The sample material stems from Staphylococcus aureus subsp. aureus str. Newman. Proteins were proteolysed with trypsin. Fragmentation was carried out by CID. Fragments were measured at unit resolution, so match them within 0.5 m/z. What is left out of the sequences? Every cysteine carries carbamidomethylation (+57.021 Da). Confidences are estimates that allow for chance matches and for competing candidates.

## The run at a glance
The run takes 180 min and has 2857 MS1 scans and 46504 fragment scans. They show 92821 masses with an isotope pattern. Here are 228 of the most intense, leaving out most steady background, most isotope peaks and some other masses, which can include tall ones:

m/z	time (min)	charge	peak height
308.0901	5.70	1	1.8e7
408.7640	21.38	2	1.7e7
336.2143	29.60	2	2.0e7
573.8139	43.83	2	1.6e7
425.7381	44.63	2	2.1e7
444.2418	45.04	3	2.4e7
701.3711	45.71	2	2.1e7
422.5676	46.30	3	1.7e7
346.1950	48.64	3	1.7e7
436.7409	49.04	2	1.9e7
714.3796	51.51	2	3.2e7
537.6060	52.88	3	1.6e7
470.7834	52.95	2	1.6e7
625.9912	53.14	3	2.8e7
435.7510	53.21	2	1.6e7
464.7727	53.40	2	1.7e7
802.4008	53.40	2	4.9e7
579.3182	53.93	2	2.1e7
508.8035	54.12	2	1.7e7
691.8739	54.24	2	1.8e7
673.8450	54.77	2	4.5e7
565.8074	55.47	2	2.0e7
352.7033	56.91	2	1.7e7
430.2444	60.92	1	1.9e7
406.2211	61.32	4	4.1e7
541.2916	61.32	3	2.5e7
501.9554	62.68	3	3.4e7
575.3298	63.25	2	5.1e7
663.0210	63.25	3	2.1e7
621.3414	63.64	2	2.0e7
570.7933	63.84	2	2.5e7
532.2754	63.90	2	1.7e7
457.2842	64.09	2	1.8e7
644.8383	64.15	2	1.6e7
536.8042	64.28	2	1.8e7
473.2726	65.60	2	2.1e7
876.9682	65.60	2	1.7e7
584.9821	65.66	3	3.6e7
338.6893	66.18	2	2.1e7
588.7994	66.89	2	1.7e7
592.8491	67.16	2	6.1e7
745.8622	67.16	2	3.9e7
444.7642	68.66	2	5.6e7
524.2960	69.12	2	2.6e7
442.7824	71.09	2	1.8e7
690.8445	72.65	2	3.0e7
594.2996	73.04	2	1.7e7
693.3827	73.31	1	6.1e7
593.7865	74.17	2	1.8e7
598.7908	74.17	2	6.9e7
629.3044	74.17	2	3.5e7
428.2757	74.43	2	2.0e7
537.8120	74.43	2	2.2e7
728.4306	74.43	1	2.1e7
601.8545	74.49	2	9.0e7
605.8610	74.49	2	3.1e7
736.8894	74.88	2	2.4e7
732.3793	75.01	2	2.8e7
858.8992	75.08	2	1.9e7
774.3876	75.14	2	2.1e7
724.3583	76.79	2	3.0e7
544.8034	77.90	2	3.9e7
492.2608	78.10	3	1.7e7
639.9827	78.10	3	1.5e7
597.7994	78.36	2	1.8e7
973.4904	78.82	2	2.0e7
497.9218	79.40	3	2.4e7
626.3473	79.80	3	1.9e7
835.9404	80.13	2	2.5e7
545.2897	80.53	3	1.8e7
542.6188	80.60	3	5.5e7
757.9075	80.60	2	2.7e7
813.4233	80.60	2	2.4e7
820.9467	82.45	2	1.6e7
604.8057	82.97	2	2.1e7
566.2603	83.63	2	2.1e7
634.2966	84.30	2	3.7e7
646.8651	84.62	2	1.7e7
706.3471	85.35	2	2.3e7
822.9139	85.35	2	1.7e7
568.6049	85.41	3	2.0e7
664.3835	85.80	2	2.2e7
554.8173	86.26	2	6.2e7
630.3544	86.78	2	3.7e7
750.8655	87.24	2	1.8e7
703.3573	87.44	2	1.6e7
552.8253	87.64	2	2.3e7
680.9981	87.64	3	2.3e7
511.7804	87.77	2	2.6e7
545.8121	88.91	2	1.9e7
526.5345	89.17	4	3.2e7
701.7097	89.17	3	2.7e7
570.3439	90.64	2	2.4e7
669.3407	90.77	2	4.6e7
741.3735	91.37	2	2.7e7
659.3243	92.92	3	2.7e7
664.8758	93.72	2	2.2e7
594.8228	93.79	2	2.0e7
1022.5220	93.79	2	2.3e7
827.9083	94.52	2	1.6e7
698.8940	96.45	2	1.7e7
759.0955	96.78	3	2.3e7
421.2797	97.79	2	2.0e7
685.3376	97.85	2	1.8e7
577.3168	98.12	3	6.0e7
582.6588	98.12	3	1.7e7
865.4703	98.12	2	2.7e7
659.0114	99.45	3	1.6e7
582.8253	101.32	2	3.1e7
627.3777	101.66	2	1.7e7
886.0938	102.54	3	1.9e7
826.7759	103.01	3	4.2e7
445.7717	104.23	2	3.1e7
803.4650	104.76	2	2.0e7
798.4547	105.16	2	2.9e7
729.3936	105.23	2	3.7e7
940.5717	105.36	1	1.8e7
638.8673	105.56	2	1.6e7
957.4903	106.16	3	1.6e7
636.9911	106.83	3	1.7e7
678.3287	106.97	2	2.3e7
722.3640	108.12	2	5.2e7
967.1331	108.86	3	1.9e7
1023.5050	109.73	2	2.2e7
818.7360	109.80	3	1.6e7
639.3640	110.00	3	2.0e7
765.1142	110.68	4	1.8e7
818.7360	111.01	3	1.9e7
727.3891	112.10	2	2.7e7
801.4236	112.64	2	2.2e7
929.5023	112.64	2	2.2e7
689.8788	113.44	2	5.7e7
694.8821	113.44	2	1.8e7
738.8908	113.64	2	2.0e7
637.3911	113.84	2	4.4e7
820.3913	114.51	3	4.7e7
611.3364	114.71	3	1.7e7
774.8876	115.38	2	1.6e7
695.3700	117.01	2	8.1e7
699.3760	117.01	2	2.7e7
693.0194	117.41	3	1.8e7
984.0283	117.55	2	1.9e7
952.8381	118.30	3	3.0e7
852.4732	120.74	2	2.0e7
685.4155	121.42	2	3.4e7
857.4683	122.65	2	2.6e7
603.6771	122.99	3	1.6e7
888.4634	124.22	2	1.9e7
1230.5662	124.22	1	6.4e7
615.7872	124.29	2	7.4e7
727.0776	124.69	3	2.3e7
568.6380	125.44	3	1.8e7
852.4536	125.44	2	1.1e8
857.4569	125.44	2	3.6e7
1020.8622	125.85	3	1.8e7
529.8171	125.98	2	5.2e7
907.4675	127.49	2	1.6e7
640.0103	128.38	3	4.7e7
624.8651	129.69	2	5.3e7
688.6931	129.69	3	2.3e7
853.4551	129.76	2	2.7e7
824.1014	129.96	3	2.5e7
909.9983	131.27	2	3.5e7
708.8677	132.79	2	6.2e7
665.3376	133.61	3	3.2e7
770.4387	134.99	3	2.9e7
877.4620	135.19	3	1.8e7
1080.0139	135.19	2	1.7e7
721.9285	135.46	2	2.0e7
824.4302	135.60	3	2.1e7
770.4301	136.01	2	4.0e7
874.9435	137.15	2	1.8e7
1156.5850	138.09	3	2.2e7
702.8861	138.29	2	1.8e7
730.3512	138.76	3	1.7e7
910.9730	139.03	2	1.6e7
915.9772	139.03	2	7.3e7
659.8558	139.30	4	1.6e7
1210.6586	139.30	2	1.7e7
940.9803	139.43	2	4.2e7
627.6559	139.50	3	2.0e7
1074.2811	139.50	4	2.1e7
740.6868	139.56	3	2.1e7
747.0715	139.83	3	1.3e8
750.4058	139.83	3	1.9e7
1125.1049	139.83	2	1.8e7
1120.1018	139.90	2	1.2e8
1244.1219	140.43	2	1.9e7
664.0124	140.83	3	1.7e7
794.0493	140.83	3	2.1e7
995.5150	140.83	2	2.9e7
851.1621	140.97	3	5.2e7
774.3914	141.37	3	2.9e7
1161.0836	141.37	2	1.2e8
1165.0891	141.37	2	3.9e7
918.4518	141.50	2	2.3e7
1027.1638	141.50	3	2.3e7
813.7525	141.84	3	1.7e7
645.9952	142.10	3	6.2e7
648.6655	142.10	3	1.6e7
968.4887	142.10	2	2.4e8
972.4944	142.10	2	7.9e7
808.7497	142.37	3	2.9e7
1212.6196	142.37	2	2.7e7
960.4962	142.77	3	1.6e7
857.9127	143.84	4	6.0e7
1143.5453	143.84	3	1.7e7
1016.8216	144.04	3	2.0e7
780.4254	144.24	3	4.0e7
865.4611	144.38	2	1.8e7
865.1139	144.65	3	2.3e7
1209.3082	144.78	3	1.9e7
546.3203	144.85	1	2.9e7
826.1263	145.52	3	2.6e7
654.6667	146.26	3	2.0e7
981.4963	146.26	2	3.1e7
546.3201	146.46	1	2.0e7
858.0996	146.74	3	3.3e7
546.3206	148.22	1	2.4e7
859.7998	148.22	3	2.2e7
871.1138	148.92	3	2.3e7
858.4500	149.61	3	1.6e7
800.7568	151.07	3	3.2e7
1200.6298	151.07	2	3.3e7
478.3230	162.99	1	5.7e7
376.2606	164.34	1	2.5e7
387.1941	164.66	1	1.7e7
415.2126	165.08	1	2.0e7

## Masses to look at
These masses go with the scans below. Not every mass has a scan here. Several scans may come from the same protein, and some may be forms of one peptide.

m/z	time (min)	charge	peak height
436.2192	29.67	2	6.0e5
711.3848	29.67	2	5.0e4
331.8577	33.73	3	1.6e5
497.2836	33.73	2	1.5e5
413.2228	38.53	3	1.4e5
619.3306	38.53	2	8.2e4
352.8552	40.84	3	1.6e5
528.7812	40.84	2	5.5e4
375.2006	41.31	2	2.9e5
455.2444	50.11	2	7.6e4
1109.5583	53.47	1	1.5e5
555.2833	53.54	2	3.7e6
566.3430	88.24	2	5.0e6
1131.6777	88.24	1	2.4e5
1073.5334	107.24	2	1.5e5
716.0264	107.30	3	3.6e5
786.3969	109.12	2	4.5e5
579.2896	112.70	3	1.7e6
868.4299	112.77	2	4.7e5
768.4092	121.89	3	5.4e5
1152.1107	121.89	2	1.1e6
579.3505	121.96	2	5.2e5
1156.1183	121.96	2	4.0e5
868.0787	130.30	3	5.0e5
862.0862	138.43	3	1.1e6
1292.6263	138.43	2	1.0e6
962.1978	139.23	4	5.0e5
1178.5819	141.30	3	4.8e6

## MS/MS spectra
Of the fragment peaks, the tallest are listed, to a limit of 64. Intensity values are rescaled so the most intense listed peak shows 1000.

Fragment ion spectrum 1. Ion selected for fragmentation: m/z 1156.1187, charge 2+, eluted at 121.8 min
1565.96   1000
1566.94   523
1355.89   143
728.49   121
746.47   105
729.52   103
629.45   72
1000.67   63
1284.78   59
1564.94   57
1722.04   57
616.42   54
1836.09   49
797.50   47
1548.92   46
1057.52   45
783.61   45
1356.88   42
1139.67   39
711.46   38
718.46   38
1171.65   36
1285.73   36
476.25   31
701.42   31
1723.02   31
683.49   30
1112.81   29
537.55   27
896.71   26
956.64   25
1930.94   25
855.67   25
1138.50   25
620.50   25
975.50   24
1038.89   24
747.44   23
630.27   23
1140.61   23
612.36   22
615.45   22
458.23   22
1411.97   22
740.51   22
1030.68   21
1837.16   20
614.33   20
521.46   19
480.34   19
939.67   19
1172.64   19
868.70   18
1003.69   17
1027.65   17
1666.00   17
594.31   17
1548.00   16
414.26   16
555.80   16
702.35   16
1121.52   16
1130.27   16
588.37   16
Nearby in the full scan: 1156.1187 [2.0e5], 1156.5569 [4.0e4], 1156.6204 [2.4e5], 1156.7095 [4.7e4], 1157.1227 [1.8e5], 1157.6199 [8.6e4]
Proposed peptides:
1. SFAGINGVPIALNTTDTEEIIK[Label:13C(6)15N(2)] (high, 99%)
Explained peaks: {"740.51": "y6", "855.67": "y7", "1057.52": "y9", "1171.65": "y10", "1284.78": "y11", "1565.96": "y14", "783.61": "y14^2+", "1722.04": "y16", "1836.09": "y17", "476.25": "b5", "746.47": "b8", "1027.65": "b11", "1930.94": "b19", "1548.92": "y14-NH3", "458.23": "b5-H2O", "629.45": "b7-H2O", "728.49": "b8-H2O", "718.46": "a8", "1355.89": "y12 or b14", "747.44": "b8 isotope", "1172.64": "y10 isotope", "1285.73": "y11 isotope", "1566.94": "y14 isotope", "1723.02": "y16 isotope", "1837.16": "y17 isotope"}

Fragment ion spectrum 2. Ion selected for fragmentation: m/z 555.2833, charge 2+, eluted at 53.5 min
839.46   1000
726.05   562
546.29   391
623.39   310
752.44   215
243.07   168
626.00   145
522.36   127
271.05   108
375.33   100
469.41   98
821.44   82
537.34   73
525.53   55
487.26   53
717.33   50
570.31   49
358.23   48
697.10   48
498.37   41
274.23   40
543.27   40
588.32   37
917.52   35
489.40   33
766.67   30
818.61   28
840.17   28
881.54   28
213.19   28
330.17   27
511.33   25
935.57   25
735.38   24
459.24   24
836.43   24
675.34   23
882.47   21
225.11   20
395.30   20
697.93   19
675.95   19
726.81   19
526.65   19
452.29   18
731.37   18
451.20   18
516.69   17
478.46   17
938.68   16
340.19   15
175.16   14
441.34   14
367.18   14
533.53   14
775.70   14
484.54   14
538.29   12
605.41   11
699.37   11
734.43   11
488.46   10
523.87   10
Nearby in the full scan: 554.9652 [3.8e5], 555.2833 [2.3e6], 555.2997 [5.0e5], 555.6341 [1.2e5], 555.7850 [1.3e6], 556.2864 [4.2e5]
Proposed peptides:
1. GGGVSETFTVR (high, 99%)
Explained peaks: {"274.23": "y2", "375.33": "y3", "522.36": "y4", "623.39": "y5", "752.44": "y6", "839.46": "y7", "498.37": "y9^2+", "271.05": "b4", "487.26": "b6", "588.32": "b7", "836.43": "b9", "935.57": "b10", "821.44": "y7-H2O", "570.31": "b7-H2O", "717.33": "b8-H2O", "917.52": "b10-H2O", "243.07": "a4", "330.17": "a5", "459.24": "a6", "546.29": "precursor-H2O^2+", "488.46": "b6 isotope"}

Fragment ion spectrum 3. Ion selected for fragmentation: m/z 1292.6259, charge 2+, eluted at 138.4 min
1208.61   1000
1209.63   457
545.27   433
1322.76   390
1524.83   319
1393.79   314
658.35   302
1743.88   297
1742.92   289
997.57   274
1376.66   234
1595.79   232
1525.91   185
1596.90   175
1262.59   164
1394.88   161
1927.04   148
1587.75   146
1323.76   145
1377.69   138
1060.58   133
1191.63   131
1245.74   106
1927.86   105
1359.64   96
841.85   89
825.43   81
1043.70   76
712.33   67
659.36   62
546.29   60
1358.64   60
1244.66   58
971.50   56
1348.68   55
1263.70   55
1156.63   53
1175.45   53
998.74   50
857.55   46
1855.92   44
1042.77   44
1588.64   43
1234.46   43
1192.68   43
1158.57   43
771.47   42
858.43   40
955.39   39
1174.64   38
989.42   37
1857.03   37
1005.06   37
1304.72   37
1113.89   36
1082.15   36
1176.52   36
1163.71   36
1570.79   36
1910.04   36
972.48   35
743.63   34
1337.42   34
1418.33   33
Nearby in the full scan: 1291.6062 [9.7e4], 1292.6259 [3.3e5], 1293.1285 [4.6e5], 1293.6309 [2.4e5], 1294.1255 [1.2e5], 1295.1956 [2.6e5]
Proposed peptides:
1. SMADNPIIFAMANPNPEIIPDDAK (fairly high, 90%)
Explained peaks: {"545.27": "y5", "658.35": "y6", "771.47": "y7", "997.57": "y9", "1208.61": "y11", "1322.76": "y12", "1393.79": "y13", "1524.83": "y14", "1595.79": "y15", "1742.92": "y16", "1855.92": "y17", "989.42": "b9", "1060.58": "b10", "1191.63": "b11", "1262.59": "b12", "1376.66": "b13", "1587.75": "b15", "1927.04": "b18", "1304.72": "y12-H2O", "712.33": "b7-NH3", "825.43": "b8-NH3", "971.50": "b9-H2O", "1244.66": "b12-H2O", "1245.74": "b12-NH3", "1358.64": "b13-H2O", "1359.64": "b13-NH3", "1570.79": "b15-NH3", "1910.04": "b18-NH3", "1163.71": "a11", "1348.68": "a13", "546.29": "y5 isotope", "659.36": "y6 isotope", "998.74": "y9 isotope", "1192.68": "b11 isotope", "1209.63": "y11 isotope", "1263.70": "b12 isotope", "1323.76": "y12 isotope", "1377.69": "b13 isotope", "1394.88": "y13 isotope", "1525.91": "y14 isotope", "1588.64": "b15 isotope", "1596.90": "y15 isotope", "1743.88": "y16 isotope", "1857.03": "y17 isotope", "1927.86": "b18 isotope"}

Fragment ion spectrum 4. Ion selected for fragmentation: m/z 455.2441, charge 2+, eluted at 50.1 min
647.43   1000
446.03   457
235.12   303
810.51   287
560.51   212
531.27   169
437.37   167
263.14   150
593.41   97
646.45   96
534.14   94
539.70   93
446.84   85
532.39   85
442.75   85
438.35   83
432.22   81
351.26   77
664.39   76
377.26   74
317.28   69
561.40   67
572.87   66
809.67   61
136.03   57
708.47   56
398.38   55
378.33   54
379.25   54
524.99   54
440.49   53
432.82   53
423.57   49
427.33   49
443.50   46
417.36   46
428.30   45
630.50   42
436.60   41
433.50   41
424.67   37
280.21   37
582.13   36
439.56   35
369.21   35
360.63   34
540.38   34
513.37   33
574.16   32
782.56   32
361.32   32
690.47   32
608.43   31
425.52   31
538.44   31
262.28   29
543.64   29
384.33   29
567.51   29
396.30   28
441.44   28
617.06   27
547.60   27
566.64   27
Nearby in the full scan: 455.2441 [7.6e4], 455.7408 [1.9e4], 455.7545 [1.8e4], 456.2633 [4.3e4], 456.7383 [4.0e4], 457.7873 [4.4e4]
Proposed peptides:
1. VYDYTIK[Label:13C(6)15N(2)] (fairly high, 95%)
Explained peaks: {"369.21": "y3", "647.43": "y5", "810.51": "y6", "263.14": "b2", "351.26": "y3-H2O", "235.12": "a2", "446.03": "precursor-H2O^2+", "136.03": "imm. Y"}

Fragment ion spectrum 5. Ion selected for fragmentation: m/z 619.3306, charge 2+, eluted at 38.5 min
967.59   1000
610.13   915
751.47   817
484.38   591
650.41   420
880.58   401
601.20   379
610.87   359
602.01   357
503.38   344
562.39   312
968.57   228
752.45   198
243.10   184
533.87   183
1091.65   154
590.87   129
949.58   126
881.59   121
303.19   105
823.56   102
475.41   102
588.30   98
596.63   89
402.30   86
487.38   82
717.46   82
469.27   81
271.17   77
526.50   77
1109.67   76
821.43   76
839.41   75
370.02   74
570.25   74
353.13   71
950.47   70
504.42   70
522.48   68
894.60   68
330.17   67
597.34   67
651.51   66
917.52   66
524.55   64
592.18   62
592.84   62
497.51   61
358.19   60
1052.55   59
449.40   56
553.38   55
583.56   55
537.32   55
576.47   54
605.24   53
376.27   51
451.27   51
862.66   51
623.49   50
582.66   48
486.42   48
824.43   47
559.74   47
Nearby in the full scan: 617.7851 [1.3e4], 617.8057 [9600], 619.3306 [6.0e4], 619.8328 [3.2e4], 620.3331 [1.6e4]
Against scan 2, this peptide measures about 128.09 Da heavier. Shared peaks include scan 2's b4, b6 and b7. Moved by the same mass: scan 2's y2 to 402.30 (y3 here), y3 to 503.38 (y4 here), y4 to 650.41 (y5 here), y5 to 751.47 (y6 here), y6 to 880.58 (y7 here).
Proposed peptides:
1. GGGVSETFTVRK (high, 99%)
Explained peaks: {"303.19": "y2", "402.30": "y3", "503.38": "y4", "650.41": "y5", "751.47": "y6", "376.27": "y6^2+", "880.58": "y7", "967.59": "y8", "484.38": "y8^2+", "533.87": "y9^2+", "562.39": "y10^2+", "590.87": "y11^2+", "271.17": "b4", "358.19": "b5", "487.38": "b6", "588.30": "b7", "1091.65": "b11", "486.42": "y4-NH3", "949.58": "y8-H2O", "475.41": "y8-H2O^2+", "469.27": "b6-H2O", "570.25": "b7-H2O", "717.46": "b8-H2O", "917.52": "b10-H2O", "243.10": "a4", "330.17": "a5", "610.13": "precursor-H2O^2+", "504.42": "y4 isotope", "651.51": "y5 isotope", "752.45": "y6 isotope", "881.59": "y7 isotope", "968.57": "y8 isotope"}

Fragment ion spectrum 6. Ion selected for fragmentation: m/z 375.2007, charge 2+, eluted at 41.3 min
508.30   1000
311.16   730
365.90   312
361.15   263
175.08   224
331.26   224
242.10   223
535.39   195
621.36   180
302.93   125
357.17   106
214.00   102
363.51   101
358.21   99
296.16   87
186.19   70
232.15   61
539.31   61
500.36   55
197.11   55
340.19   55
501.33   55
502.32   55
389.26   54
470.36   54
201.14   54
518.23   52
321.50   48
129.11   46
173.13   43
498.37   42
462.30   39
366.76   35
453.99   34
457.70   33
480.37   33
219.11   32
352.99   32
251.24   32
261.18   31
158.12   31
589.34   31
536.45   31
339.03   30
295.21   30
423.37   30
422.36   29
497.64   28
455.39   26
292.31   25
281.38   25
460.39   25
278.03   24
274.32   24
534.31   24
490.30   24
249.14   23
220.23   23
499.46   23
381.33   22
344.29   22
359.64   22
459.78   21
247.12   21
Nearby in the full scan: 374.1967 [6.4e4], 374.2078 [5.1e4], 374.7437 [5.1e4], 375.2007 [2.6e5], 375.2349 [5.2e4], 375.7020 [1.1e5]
Proposed peptides:
1. GAIFEGR (high, 99%)
Explained peaks: {"175.08": "y1", "232.15": "y2", "361.15": "y3", "508.30": "y4", "621.36": "y5", "311.16": "y5^2+", "129.11": "b2", "242.10": "b3", "389.26": "b4", "518.23": "b5", "158.12": "y1-NH3", "365.90": "precursor-H2O^2+"}

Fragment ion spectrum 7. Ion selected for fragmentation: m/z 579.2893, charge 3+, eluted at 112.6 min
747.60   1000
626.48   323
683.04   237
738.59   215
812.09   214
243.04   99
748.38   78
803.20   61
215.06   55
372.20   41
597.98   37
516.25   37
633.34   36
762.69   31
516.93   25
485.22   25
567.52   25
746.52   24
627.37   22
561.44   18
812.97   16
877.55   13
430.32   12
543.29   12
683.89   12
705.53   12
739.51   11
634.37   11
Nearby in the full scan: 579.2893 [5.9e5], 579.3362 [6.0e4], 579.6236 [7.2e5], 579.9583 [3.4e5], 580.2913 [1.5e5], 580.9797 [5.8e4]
Proposed peptides:
1. LEELGYGDLISHFDK (high, 99%)
Explained peaks: {"633.34": "y5", "746.52": "y6", "516.25": "y9^2+", "597.98": "y10^2+", "626.48": "y11^2+", "683.04": "y12^2+", "747.60": "y13^2+", "812.09": "y14^2+", "243.04": "b2", "372.20": "b3", "485.22": "b4", "215.06": "a2", "634.37": "y5 isotope"}

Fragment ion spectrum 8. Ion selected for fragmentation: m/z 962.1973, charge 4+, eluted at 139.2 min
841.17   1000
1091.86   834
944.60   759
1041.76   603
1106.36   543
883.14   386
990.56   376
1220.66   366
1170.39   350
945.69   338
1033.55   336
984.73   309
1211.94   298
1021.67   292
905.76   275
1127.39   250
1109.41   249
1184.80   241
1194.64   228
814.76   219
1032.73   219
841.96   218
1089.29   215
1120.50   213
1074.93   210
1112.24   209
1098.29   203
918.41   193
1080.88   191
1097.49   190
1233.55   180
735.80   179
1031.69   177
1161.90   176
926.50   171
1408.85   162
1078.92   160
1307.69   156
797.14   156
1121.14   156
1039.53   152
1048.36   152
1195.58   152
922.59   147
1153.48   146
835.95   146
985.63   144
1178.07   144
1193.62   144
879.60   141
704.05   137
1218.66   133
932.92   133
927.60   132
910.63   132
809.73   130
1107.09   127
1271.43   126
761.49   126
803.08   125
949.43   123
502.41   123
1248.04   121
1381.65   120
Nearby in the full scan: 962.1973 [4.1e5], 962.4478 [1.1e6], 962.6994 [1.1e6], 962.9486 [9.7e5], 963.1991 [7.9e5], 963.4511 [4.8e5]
Proposed peptides:
1. DKSELTDIEYIVTQENGTEPPFMNEYWNHFAK (fairly high, 90%)
Explained peaks: {"502.41": "y4", "984.73": "y16^2+", "1041.76": "y17^2+", "1106.36": "y18^2+", "1170.39": "y19^2+", "1220.66": "y20^2+", "1091.86": "y27^3+", "1194.64": "b10", "1307.69": "b11", "704.05": "b12^2+", "883.14": "b15^2+", "841.17": "y13^2+ or y21-H2O^3+", "1195.58": "b10 isotope"}

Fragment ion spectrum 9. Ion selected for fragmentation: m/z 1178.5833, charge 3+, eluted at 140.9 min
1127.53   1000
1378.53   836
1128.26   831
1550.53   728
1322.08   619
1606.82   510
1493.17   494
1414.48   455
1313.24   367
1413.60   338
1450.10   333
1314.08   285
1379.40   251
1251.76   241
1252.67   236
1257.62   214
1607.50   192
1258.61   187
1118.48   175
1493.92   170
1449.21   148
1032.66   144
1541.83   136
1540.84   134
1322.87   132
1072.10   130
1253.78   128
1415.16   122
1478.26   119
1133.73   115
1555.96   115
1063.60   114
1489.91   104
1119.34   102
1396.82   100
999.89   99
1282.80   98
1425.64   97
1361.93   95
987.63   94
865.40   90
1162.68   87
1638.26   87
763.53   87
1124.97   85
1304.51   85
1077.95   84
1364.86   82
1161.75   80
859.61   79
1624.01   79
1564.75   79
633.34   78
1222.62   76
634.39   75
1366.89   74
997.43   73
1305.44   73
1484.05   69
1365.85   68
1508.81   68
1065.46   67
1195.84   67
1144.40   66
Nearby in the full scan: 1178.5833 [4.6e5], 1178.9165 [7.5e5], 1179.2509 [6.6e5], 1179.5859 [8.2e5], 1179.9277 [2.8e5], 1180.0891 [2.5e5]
Proposed peptides:
1. YCINSAAIQFIPYEKLEELGYGDLISHFDK (fairly high, 90%)
Explained peaks: {"633.34": "y5", "859.61": "y7", "1251.76": "y11", "1364.86": "y12", "1493.92": "y13", "997.43": "y17^2+", "1127.53": "y19^2+", "1257.62": "y21^2+", "1413.60": "y24^2+", "1449.21": "y25^2+", "1161.75": "b20-H2O^2+", "1252.67": "y11 isotope", "1365.85": "y12 isotope"}

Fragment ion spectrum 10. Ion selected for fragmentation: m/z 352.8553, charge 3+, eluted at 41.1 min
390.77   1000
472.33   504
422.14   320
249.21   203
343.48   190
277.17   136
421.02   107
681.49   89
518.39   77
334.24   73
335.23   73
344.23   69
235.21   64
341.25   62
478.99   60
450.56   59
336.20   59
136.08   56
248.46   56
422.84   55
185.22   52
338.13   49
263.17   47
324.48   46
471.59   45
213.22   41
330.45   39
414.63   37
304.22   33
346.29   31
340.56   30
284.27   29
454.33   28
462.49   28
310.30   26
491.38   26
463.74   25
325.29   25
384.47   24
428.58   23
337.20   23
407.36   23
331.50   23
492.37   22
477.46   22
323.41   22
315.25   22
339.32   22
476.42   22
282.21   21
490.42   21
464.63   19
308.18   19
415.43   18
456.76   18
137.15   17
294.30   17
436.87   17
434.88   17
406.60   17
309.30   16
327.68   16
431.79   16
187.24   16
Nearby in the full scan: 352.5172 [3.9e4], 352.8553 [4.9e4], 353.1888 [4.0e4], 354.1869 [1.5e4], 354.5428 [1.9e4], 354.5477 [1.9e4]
Proposed peptides:
1. LYVYAHYK (fairly high, 95%)
Explained peaks: {"310.30": "y2", "518.39": "y4", "681.49": "y5", "390.77": "y6^2+", "472.33": "y7^2+", "277.17": "b2", "249.21": "a2", "136.08": "imm. Y"}

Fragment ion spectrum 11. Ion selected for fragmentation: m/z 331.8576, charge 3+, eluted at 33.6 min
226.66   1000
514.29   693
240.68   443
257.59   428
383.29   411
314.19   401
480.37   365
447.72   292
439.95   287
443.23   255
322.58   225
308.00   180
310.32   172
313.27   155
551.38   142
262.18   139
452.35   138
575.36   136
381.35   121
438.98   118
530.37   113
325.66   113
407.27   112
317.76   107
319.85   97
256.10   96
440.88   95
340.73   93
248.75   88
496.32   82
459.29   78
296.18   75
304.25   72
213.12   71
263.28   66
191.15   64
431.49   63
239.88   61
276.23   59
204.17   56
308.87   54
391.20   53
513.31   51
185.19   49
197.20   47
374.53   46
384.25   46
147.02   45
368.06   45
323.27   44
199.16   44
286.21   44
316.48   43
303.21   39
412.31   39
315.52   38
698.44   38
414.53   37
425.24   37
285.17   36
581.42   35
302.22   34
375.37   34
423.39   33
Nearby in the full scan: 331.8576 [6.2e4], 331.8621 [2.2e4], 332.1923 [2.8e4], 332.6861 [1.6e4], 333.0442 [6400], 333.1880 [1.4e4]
Proposed peptides:
1. IIEGTR[Label:13C(6)15N(4)]ER[Label:13C(6)15N(4)] (high, 98%)
Explained peaks: {"185.19": "y1", "314.19": "y2", "480.37": "y3", "240.68": "y3^2+", "581.42": "y4", "319.85": "y5^2+", "514.29": "b5", "257.59": "b5^2+", "340.73": "b6^2+", "296.18": "y2-H2O", "496.32": "b5-H2O", "248.75": "b5-H2O^2+", "199.16": "a2"}

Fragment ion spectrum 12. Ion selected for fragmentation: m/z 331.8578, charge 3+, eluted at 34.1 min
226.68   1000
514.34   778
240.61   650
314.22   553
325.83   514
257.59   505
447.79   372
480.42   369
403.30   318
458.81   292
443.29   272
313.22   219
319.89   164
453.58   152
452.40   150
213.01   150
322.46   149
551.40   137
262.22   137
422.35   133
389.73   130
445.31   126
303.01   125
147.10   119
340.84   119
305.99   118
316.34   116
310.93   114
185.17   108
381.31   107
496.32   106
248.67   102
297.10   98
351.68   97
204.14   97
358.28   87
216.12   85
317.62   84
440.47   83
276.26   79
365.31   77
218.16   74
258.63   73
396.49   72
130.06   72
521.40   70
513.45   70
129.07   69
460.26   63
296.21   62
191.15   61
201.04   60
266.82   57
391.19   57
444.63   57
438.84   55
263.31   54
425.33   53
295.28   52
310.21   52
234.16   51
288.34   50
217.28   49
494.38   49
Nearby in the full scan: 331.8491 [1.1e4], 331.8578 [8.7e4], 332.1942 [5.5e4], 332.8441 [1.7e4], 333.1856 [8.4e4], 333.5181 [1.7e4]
The same precursor as scan 11 and at about the same time. Shared peaks include scan 11's b5, b5^2+, b6^2+, y1, y2, y3 and y5^2+.
Proposed peptides:
1. IIEGTR[Label:13C(6)15N(4)]ER[Label:13C(6)15N(4)] (fairly high, 85%)
2. something else (very low, 15%)
Explained peaks: {"185.17": "y1", "314.22": "y2", "480.42": "y3", "319.89": "y5^2+", "514.34": "b5", "257.59": "b5^2+", "340.84": "b6^2+", "296.21": "y2-H2O", "325.83": "precursor-H2O^3+"}

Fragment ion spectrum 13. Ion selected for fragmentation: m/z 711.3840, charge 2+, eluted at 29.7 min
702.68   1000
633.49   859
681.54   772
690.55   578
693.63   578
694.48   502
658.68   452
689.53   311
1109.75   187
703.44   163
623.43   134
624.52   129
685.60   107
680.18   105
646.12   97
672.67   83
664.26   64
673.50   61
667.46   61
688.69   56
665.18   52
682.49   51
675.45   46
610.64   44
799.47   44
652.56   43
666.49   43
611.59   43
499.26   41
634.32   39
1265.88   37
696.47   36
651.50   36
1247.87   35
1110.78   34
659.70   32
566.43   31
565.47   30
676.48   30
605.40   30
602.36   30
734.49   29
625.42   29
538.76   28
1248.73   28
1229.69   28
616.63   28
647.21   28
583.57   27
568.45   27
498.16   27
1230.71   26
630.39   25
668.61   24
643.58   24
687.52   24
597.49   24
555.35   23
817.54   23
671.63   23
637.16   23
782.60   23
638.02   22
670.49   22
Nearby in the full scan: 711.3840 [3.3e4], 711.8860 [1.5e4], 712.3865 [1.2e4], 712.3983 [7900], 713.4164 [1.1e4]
Compared with scan 2, the neutral mass is about 312.20 Da heavier. Shared peaks include scan 2's y5. Shifted by that mass: scan 2's b4 to 583.57 (b6 here), b6 to 799.47 (b8 here).
Proposed peptides:
1. RRGGGVSETFTVR (high, 99%)
Explained peaks: {"623.43": "y5", "1109.75": "y11", "633.49": "y12^2+", "583.57": "b6", "670.49": "b7", "799.47": "b8", "605.40": "y5-H2O", "734.49": "y6-H2O", "565.47": "b6-H2O", "566.43": "b6-NH3", "652.56": "b7-H2O", "1229.69": "b12-H2O", "702.68": "precursor-H2O^2+", "1110.78": "y11 isotope"}

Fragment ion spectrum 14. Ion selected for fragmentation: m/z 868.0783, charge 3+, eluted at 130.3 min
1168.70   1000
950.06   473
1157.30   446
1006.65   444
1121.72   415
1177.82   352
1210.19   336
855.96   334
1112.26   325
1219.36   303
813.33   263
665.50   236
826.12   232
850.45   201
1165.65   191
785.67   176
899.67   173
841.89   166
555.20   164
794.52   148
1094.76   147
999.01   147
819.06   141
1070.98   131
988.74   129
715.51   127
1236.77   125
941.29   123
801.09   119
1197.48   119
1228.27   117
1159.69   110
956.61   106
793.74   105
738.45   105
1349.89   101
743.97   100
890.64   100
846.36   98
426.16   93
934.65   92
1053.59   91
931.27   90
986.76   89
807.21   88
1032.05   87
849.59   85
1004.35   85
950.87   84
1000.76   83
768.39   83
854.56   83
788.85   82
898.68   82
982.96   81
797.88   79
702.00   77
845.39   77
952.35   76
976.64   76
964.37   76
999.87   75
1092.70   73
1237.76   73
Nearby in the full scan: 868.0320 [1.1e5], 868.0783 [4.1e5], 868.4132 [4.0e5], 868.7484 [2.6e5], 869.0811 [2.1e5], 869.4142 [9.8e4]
Proposed peptides:
1. ECATEITEVEDKLQQIHSEITE (high, 99%)
Explained peaks: {"715.51": "y6", "956.61": "y8", "1197.48": "y10", "899.67": "y15^2+", "950.06": "y16^2+", "1006.65": "y17^2+", "1070.98": "y18^2+", "1121.72": "y19^2+", "1157.30": "y20^2+", "1177.82": "b20^2+", "1112.26": "b19-H2O^2+", "1168.70": "b20-H2O^2+", "1219.36": "b21-H2O^2+", "785.67": "y13^2+ or b20^3+", "1228.27": "b21^2+ or y21-H2O^2+"}

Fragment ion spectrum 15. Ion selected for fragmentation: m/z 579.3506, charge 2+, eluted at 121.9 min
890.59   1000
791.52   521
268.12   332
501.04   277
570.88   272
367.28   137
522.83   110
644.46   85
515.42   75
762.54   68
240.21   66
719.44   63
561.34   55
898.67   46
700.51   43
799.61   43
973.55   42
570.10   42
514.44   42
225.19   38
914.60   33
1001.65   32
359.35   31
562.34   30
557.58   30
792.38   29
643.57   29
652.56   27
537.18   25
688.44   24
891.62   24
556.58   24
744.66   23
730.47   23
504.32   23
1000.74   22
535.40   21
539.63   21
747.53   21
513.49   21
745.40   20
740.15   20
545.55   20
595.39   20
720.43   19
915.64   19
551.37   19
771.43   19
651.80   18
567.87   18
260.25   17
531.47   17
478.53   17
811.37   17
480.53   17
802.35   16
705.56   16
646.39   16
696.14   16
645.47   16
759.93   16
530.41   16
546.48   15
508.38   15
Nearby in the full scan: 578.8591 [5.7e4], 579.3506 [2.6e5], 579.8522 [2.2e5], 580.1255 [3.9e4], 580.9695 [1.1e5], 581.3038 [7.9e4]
Proposed peptides:
1. [Delta:H(2)C(2)]-IQVFEGVVIK (fairly high, 85%)
2. something else (very low, 15%)
Explained peaks: {"260.25": "y2", "359.35": "y3", "515.42": "y5", "644.46": "y6", "791.52": "y7", "890.59": "y8", "268.12": "b2", "367.28": "b3", "514.44": "b4", "700.51": "b6", "799.61": "b7", "898.67": "b8", "1000.74": "y9-H2O", "1001.65": "y9-NH3", "501.04": "y9-H2O^2+", "240.21": "a2", "645.47": "y6 isotope", "792.38": "y7 isotope", "891.62": "y8 isotope"}

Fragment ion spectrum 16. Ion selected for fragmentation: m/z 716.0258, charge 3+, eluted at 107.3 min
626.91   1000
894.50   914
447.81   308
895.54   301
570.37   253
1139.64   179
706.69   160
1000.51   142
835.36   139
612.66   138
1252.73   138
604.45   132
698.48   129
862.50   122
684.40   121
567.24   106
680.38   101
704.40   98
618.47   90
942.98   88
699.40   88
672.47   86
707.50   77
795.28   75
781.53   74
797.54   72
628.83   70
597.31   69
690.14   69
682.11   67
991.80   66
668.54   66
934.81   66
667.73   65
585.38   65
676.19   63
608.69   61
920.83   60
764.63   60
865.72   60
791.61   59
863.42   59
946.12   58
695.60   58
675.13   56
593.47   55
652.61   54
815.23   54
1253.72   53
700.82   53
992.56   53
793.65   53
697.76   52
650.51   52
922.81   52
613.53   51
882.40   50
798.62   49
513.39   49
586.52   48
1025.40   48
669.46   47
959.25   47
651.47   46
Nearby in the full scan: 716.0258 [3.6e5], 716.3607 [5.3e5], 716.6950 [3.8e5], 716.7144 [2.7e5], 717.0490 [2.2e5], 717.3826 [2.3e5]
Proposed peptides:
1. RGLDEAGYYNIPIMSYGVK (high, 99%)
Explained peaks: {"684.40": "y6", "894.50": "y8", "447.81": "y8^2+", "862.50": "b8", "513.39": "b9^2+", "1139.64": "b10", "570.37": "b10^2+", "1252.73": "b11", "626.91": "b11^2+", "1000.51": "b18^2+", "863.42": "b8 isotope", "895.54": "y8 isotope", "1253.72": "b11 isotope"}

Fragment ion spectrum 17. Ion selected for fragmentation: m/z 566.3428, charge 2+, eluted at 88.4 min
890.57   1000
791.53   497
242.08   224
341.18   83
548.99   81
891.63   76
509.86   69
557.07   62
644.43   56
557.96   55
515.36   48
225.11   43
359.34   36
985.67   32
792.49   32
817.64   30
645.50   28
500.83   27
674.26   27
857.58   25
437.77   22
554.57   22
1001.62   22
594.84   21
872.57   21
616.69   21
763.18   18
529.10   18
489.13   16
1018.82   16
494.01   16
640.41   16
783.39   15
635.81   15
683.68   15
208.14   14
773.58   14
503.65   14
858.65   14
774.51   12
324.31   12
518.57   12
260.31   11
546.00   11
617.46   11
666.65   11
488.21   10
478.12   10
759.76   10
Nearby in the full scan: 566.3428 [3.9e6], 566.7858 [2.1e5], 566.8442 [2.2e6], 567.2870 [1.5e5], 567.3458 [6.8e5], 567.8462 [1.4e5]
Relative to scan 15, this peptide measures about 26.02 Da lighter. Shared peaks include scan 15's y3, y5, y6, y7 and y8. Moved by the same mass: scan 15's b2 to 242.08, b3 to 341.18, b6 to 674.26.
Proposed peptides:
1. IQVFEGVVIK (high, 99%)
Explained peaks: {"359.34": "y3", "515.36": "y5", "644.43": "y6", "791.53": "y7", "890.57": "y8", "509.86": "y9^2+", "242.08": "b2", "341.18": "b3", "674.26": "b6", "985.67": "b9", "1001.62": "y9-NH3", "500.83": "y9-H2O^2+", "225.11": "b2-NH3", "645.50": "y6 isotope", "792.49": "y7 isotope", "891.63": "y8 isotope"}

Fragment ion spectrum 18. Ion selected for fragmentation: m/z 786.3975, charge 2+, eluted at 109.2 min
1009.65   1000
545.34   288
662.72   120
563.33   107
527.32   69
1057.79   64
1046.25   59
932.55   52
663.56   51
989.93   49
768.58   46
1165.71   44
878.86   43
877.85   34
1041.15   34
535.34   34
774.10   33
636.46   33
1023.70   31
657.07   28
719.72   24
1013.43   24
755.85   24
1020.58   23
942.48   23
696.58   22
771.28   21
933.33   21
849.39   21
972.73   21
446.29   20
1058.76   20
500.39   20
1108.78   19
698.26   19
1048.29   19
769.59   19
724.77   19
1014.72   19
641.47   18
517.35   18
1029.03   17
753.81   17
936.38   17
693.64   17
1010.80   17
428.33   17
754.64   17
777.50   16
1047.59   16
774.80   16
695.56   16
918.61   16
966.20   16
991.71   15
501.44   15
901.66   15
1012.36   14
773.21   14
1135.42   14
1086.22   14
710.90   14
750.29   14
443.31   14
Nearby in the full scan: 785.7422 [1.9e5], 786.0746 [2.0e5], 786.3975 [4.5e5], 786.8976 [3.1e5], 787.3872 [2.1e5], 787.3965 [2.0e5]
Proposed peptides:
1. TGTFGVPEFGTGFVR (medium, 80%)
2. something else (very low, 20%)
Explained peaks: {"636.46": "y6", "1009.65": "y9", "1165.71": "y11", "657.07": "y12^2+", "563.33": "b6", "446.29": "b5-H2O", "545.34": "b6-H2O", "535.34": "a6", "1010.80": "y9 isotope"}

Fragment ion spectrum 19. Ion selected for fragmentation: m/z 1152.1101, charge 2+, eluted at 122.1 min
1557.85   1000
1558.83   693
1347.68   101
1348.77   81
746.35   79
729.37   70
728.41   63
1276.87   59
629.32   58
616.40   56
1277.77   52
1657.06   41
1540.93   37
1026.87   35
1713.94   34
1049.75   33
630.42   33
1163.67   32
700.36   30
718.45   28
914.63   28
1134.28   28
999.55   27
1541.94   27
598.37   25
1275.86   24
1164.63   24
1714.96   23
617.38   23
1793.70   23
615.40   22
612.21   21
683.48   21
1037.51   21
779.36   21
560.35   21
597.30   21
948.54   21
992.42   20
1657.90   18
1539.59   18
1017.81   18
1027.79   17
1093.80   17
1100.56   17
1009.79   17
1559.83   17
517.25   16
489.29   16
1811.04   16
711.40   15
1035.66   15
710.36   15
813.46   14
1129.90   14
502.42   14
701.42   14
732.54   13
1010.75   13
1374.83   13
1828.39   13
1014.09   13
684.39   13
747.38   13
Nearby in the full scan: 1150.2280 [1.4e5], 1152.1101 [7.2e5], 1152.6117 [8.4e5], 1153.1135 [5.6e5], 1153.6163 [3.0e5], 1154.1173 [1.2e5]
Compared with scan 1, this peptide measures about 8.02 Da lighter. Shared peaks include scan 1's b8. Moved by the same mass: that scan's y9 to 1049.75, y10 to 1163.67, y11 to 1276.87, y14 to 1557.85, y16 to 1713.94.
Proposed peptides:
1. SFAGINGVPIALNTTDTEEIIK (high, 99%)
Explained peaks: {"948.54": "y8", "1049.75": "y9", "1163.67": "y10", "1276.87": "y11", "1347.68": "y12", "1557.85": "y14", "1657.06": "y15", "1713.94": "y16", "914.63": "y17^2+", "746.35": "b8", "1540.93": "y14-NH3", "629.32": "b7-H2O", "728.41": "b8-H2O", "729.37": "b8-NH3", "718.45": "a8", "747.38": "b8 isotope", "1164.63": "y10 isotope", "1277.77": "y11 isotope", "1348.77": "y12 isotope", "1541.94": "y14-NH3 isotope", "1558.83": "y14 isotope", "1657.90": "y15 isotope", "1714.96": "y16 isotope"}

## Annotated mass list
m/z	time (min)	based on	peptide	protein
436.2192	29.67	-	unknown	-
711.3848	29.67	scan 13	RRGGGVSETFTVR	rplS
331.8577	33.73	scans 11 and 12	IIEGTR[Label:13C(6)15N(4)]ER[Label:13C(6)15N(4)]	rplS
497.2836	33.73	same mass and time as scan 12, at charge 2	IIEGTR[Label:13C(6)15N(4)]ER[Label:13C(6)15N(4)]	rplS
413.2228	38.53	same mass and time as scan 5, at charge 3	GGGVSETFTVRK	rplS
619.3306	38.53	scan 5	GGGVSETFTVRK	rplS
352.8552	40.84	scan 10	LYVYAHYK	nrdE
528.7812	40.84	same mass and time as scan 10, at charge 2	LYVYAHYK	nrdE
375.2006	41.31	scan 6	GAIFEGR	maeB
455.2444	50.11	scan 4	VYDYTIK[Label:13C(6)15N(2)]	maeB
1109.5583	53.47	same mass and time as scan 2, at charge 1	GGGVSETFTVR	rplS
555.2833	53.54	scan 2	GGGVSETFTVR	rplS
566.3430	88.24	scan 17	IQVFEGVVIK	rplS
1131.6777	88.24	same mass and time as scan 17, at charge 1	IQVFEGVVIK	rplS
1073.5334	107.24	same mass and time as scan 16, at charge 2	RGLDEAGYYNIPIMSYGVK	hemB
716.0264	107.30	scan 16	RGLDEAGYYNIPIMSYGVK	hemB
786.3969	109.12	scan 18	TGTFGVPEFGTGFVR (uncertain)	polC, if the peptide is right
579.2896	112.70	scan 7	LEELGYGDLISHFDK	msrB
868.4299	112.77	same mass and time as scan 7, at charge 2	LEELGYGDLISHFDK	msrB
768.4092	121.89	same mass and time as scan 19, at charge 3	SFAGINGVPIALNTTDTEEIIK	maeB
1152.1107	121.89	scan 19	SFAGINGVPIALNTTDTEEIIK	maeB
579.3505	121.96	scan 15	[Delta:H(2)C(2)]-IQVFEGVVIK	rplS
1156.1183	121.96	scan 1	SFAGINGVPIALNTTDTEEIIK[Label:13C(6)15N(2)]	maeB
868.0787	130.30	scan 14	ECATEITEVEDKLQQIHSEITE	Uncharacterized protein (A0A0H3KAI5)
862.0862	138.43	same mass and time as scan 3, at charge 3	SMADNPIIFAMANPNPEIIPDDAK	maeB
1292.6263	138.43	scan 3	SMADNPIIFAMANPNPEIIPDDAK	maeB
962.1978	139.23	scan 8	DKSELTDIEYIVTQENGTEPPFMNEYWNHFAK	msrB
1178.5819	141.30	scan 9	YCINSAAIQFIPYEKLEELGYGDLISHFDK	msrB

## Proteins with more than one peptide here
- Scans 1, 3, 4, 6 and 19: 4 peptides of NADP-dependent malic enzyme, malate dehydrogenase (maeB, A0A0H3K8Z1). These scans cover residues 54-60, 97-118, 218-224 and 274-297 of its 409 residues.
- Scans 2, 5, 11, 12, 13, 15 and 17: 5 peptides of Large ribosomal subunit protein bL19 (rplS, A6QGE1). These scans cover residues 34-65 of its 116 residues.
- Scans 7, 8 and 9: 3 peptides of Peptide methionine sulfoxide reductase MsrB (msrB, A6QGX4). These scans cover residues 5-36 and 113-142 of its 142 residues.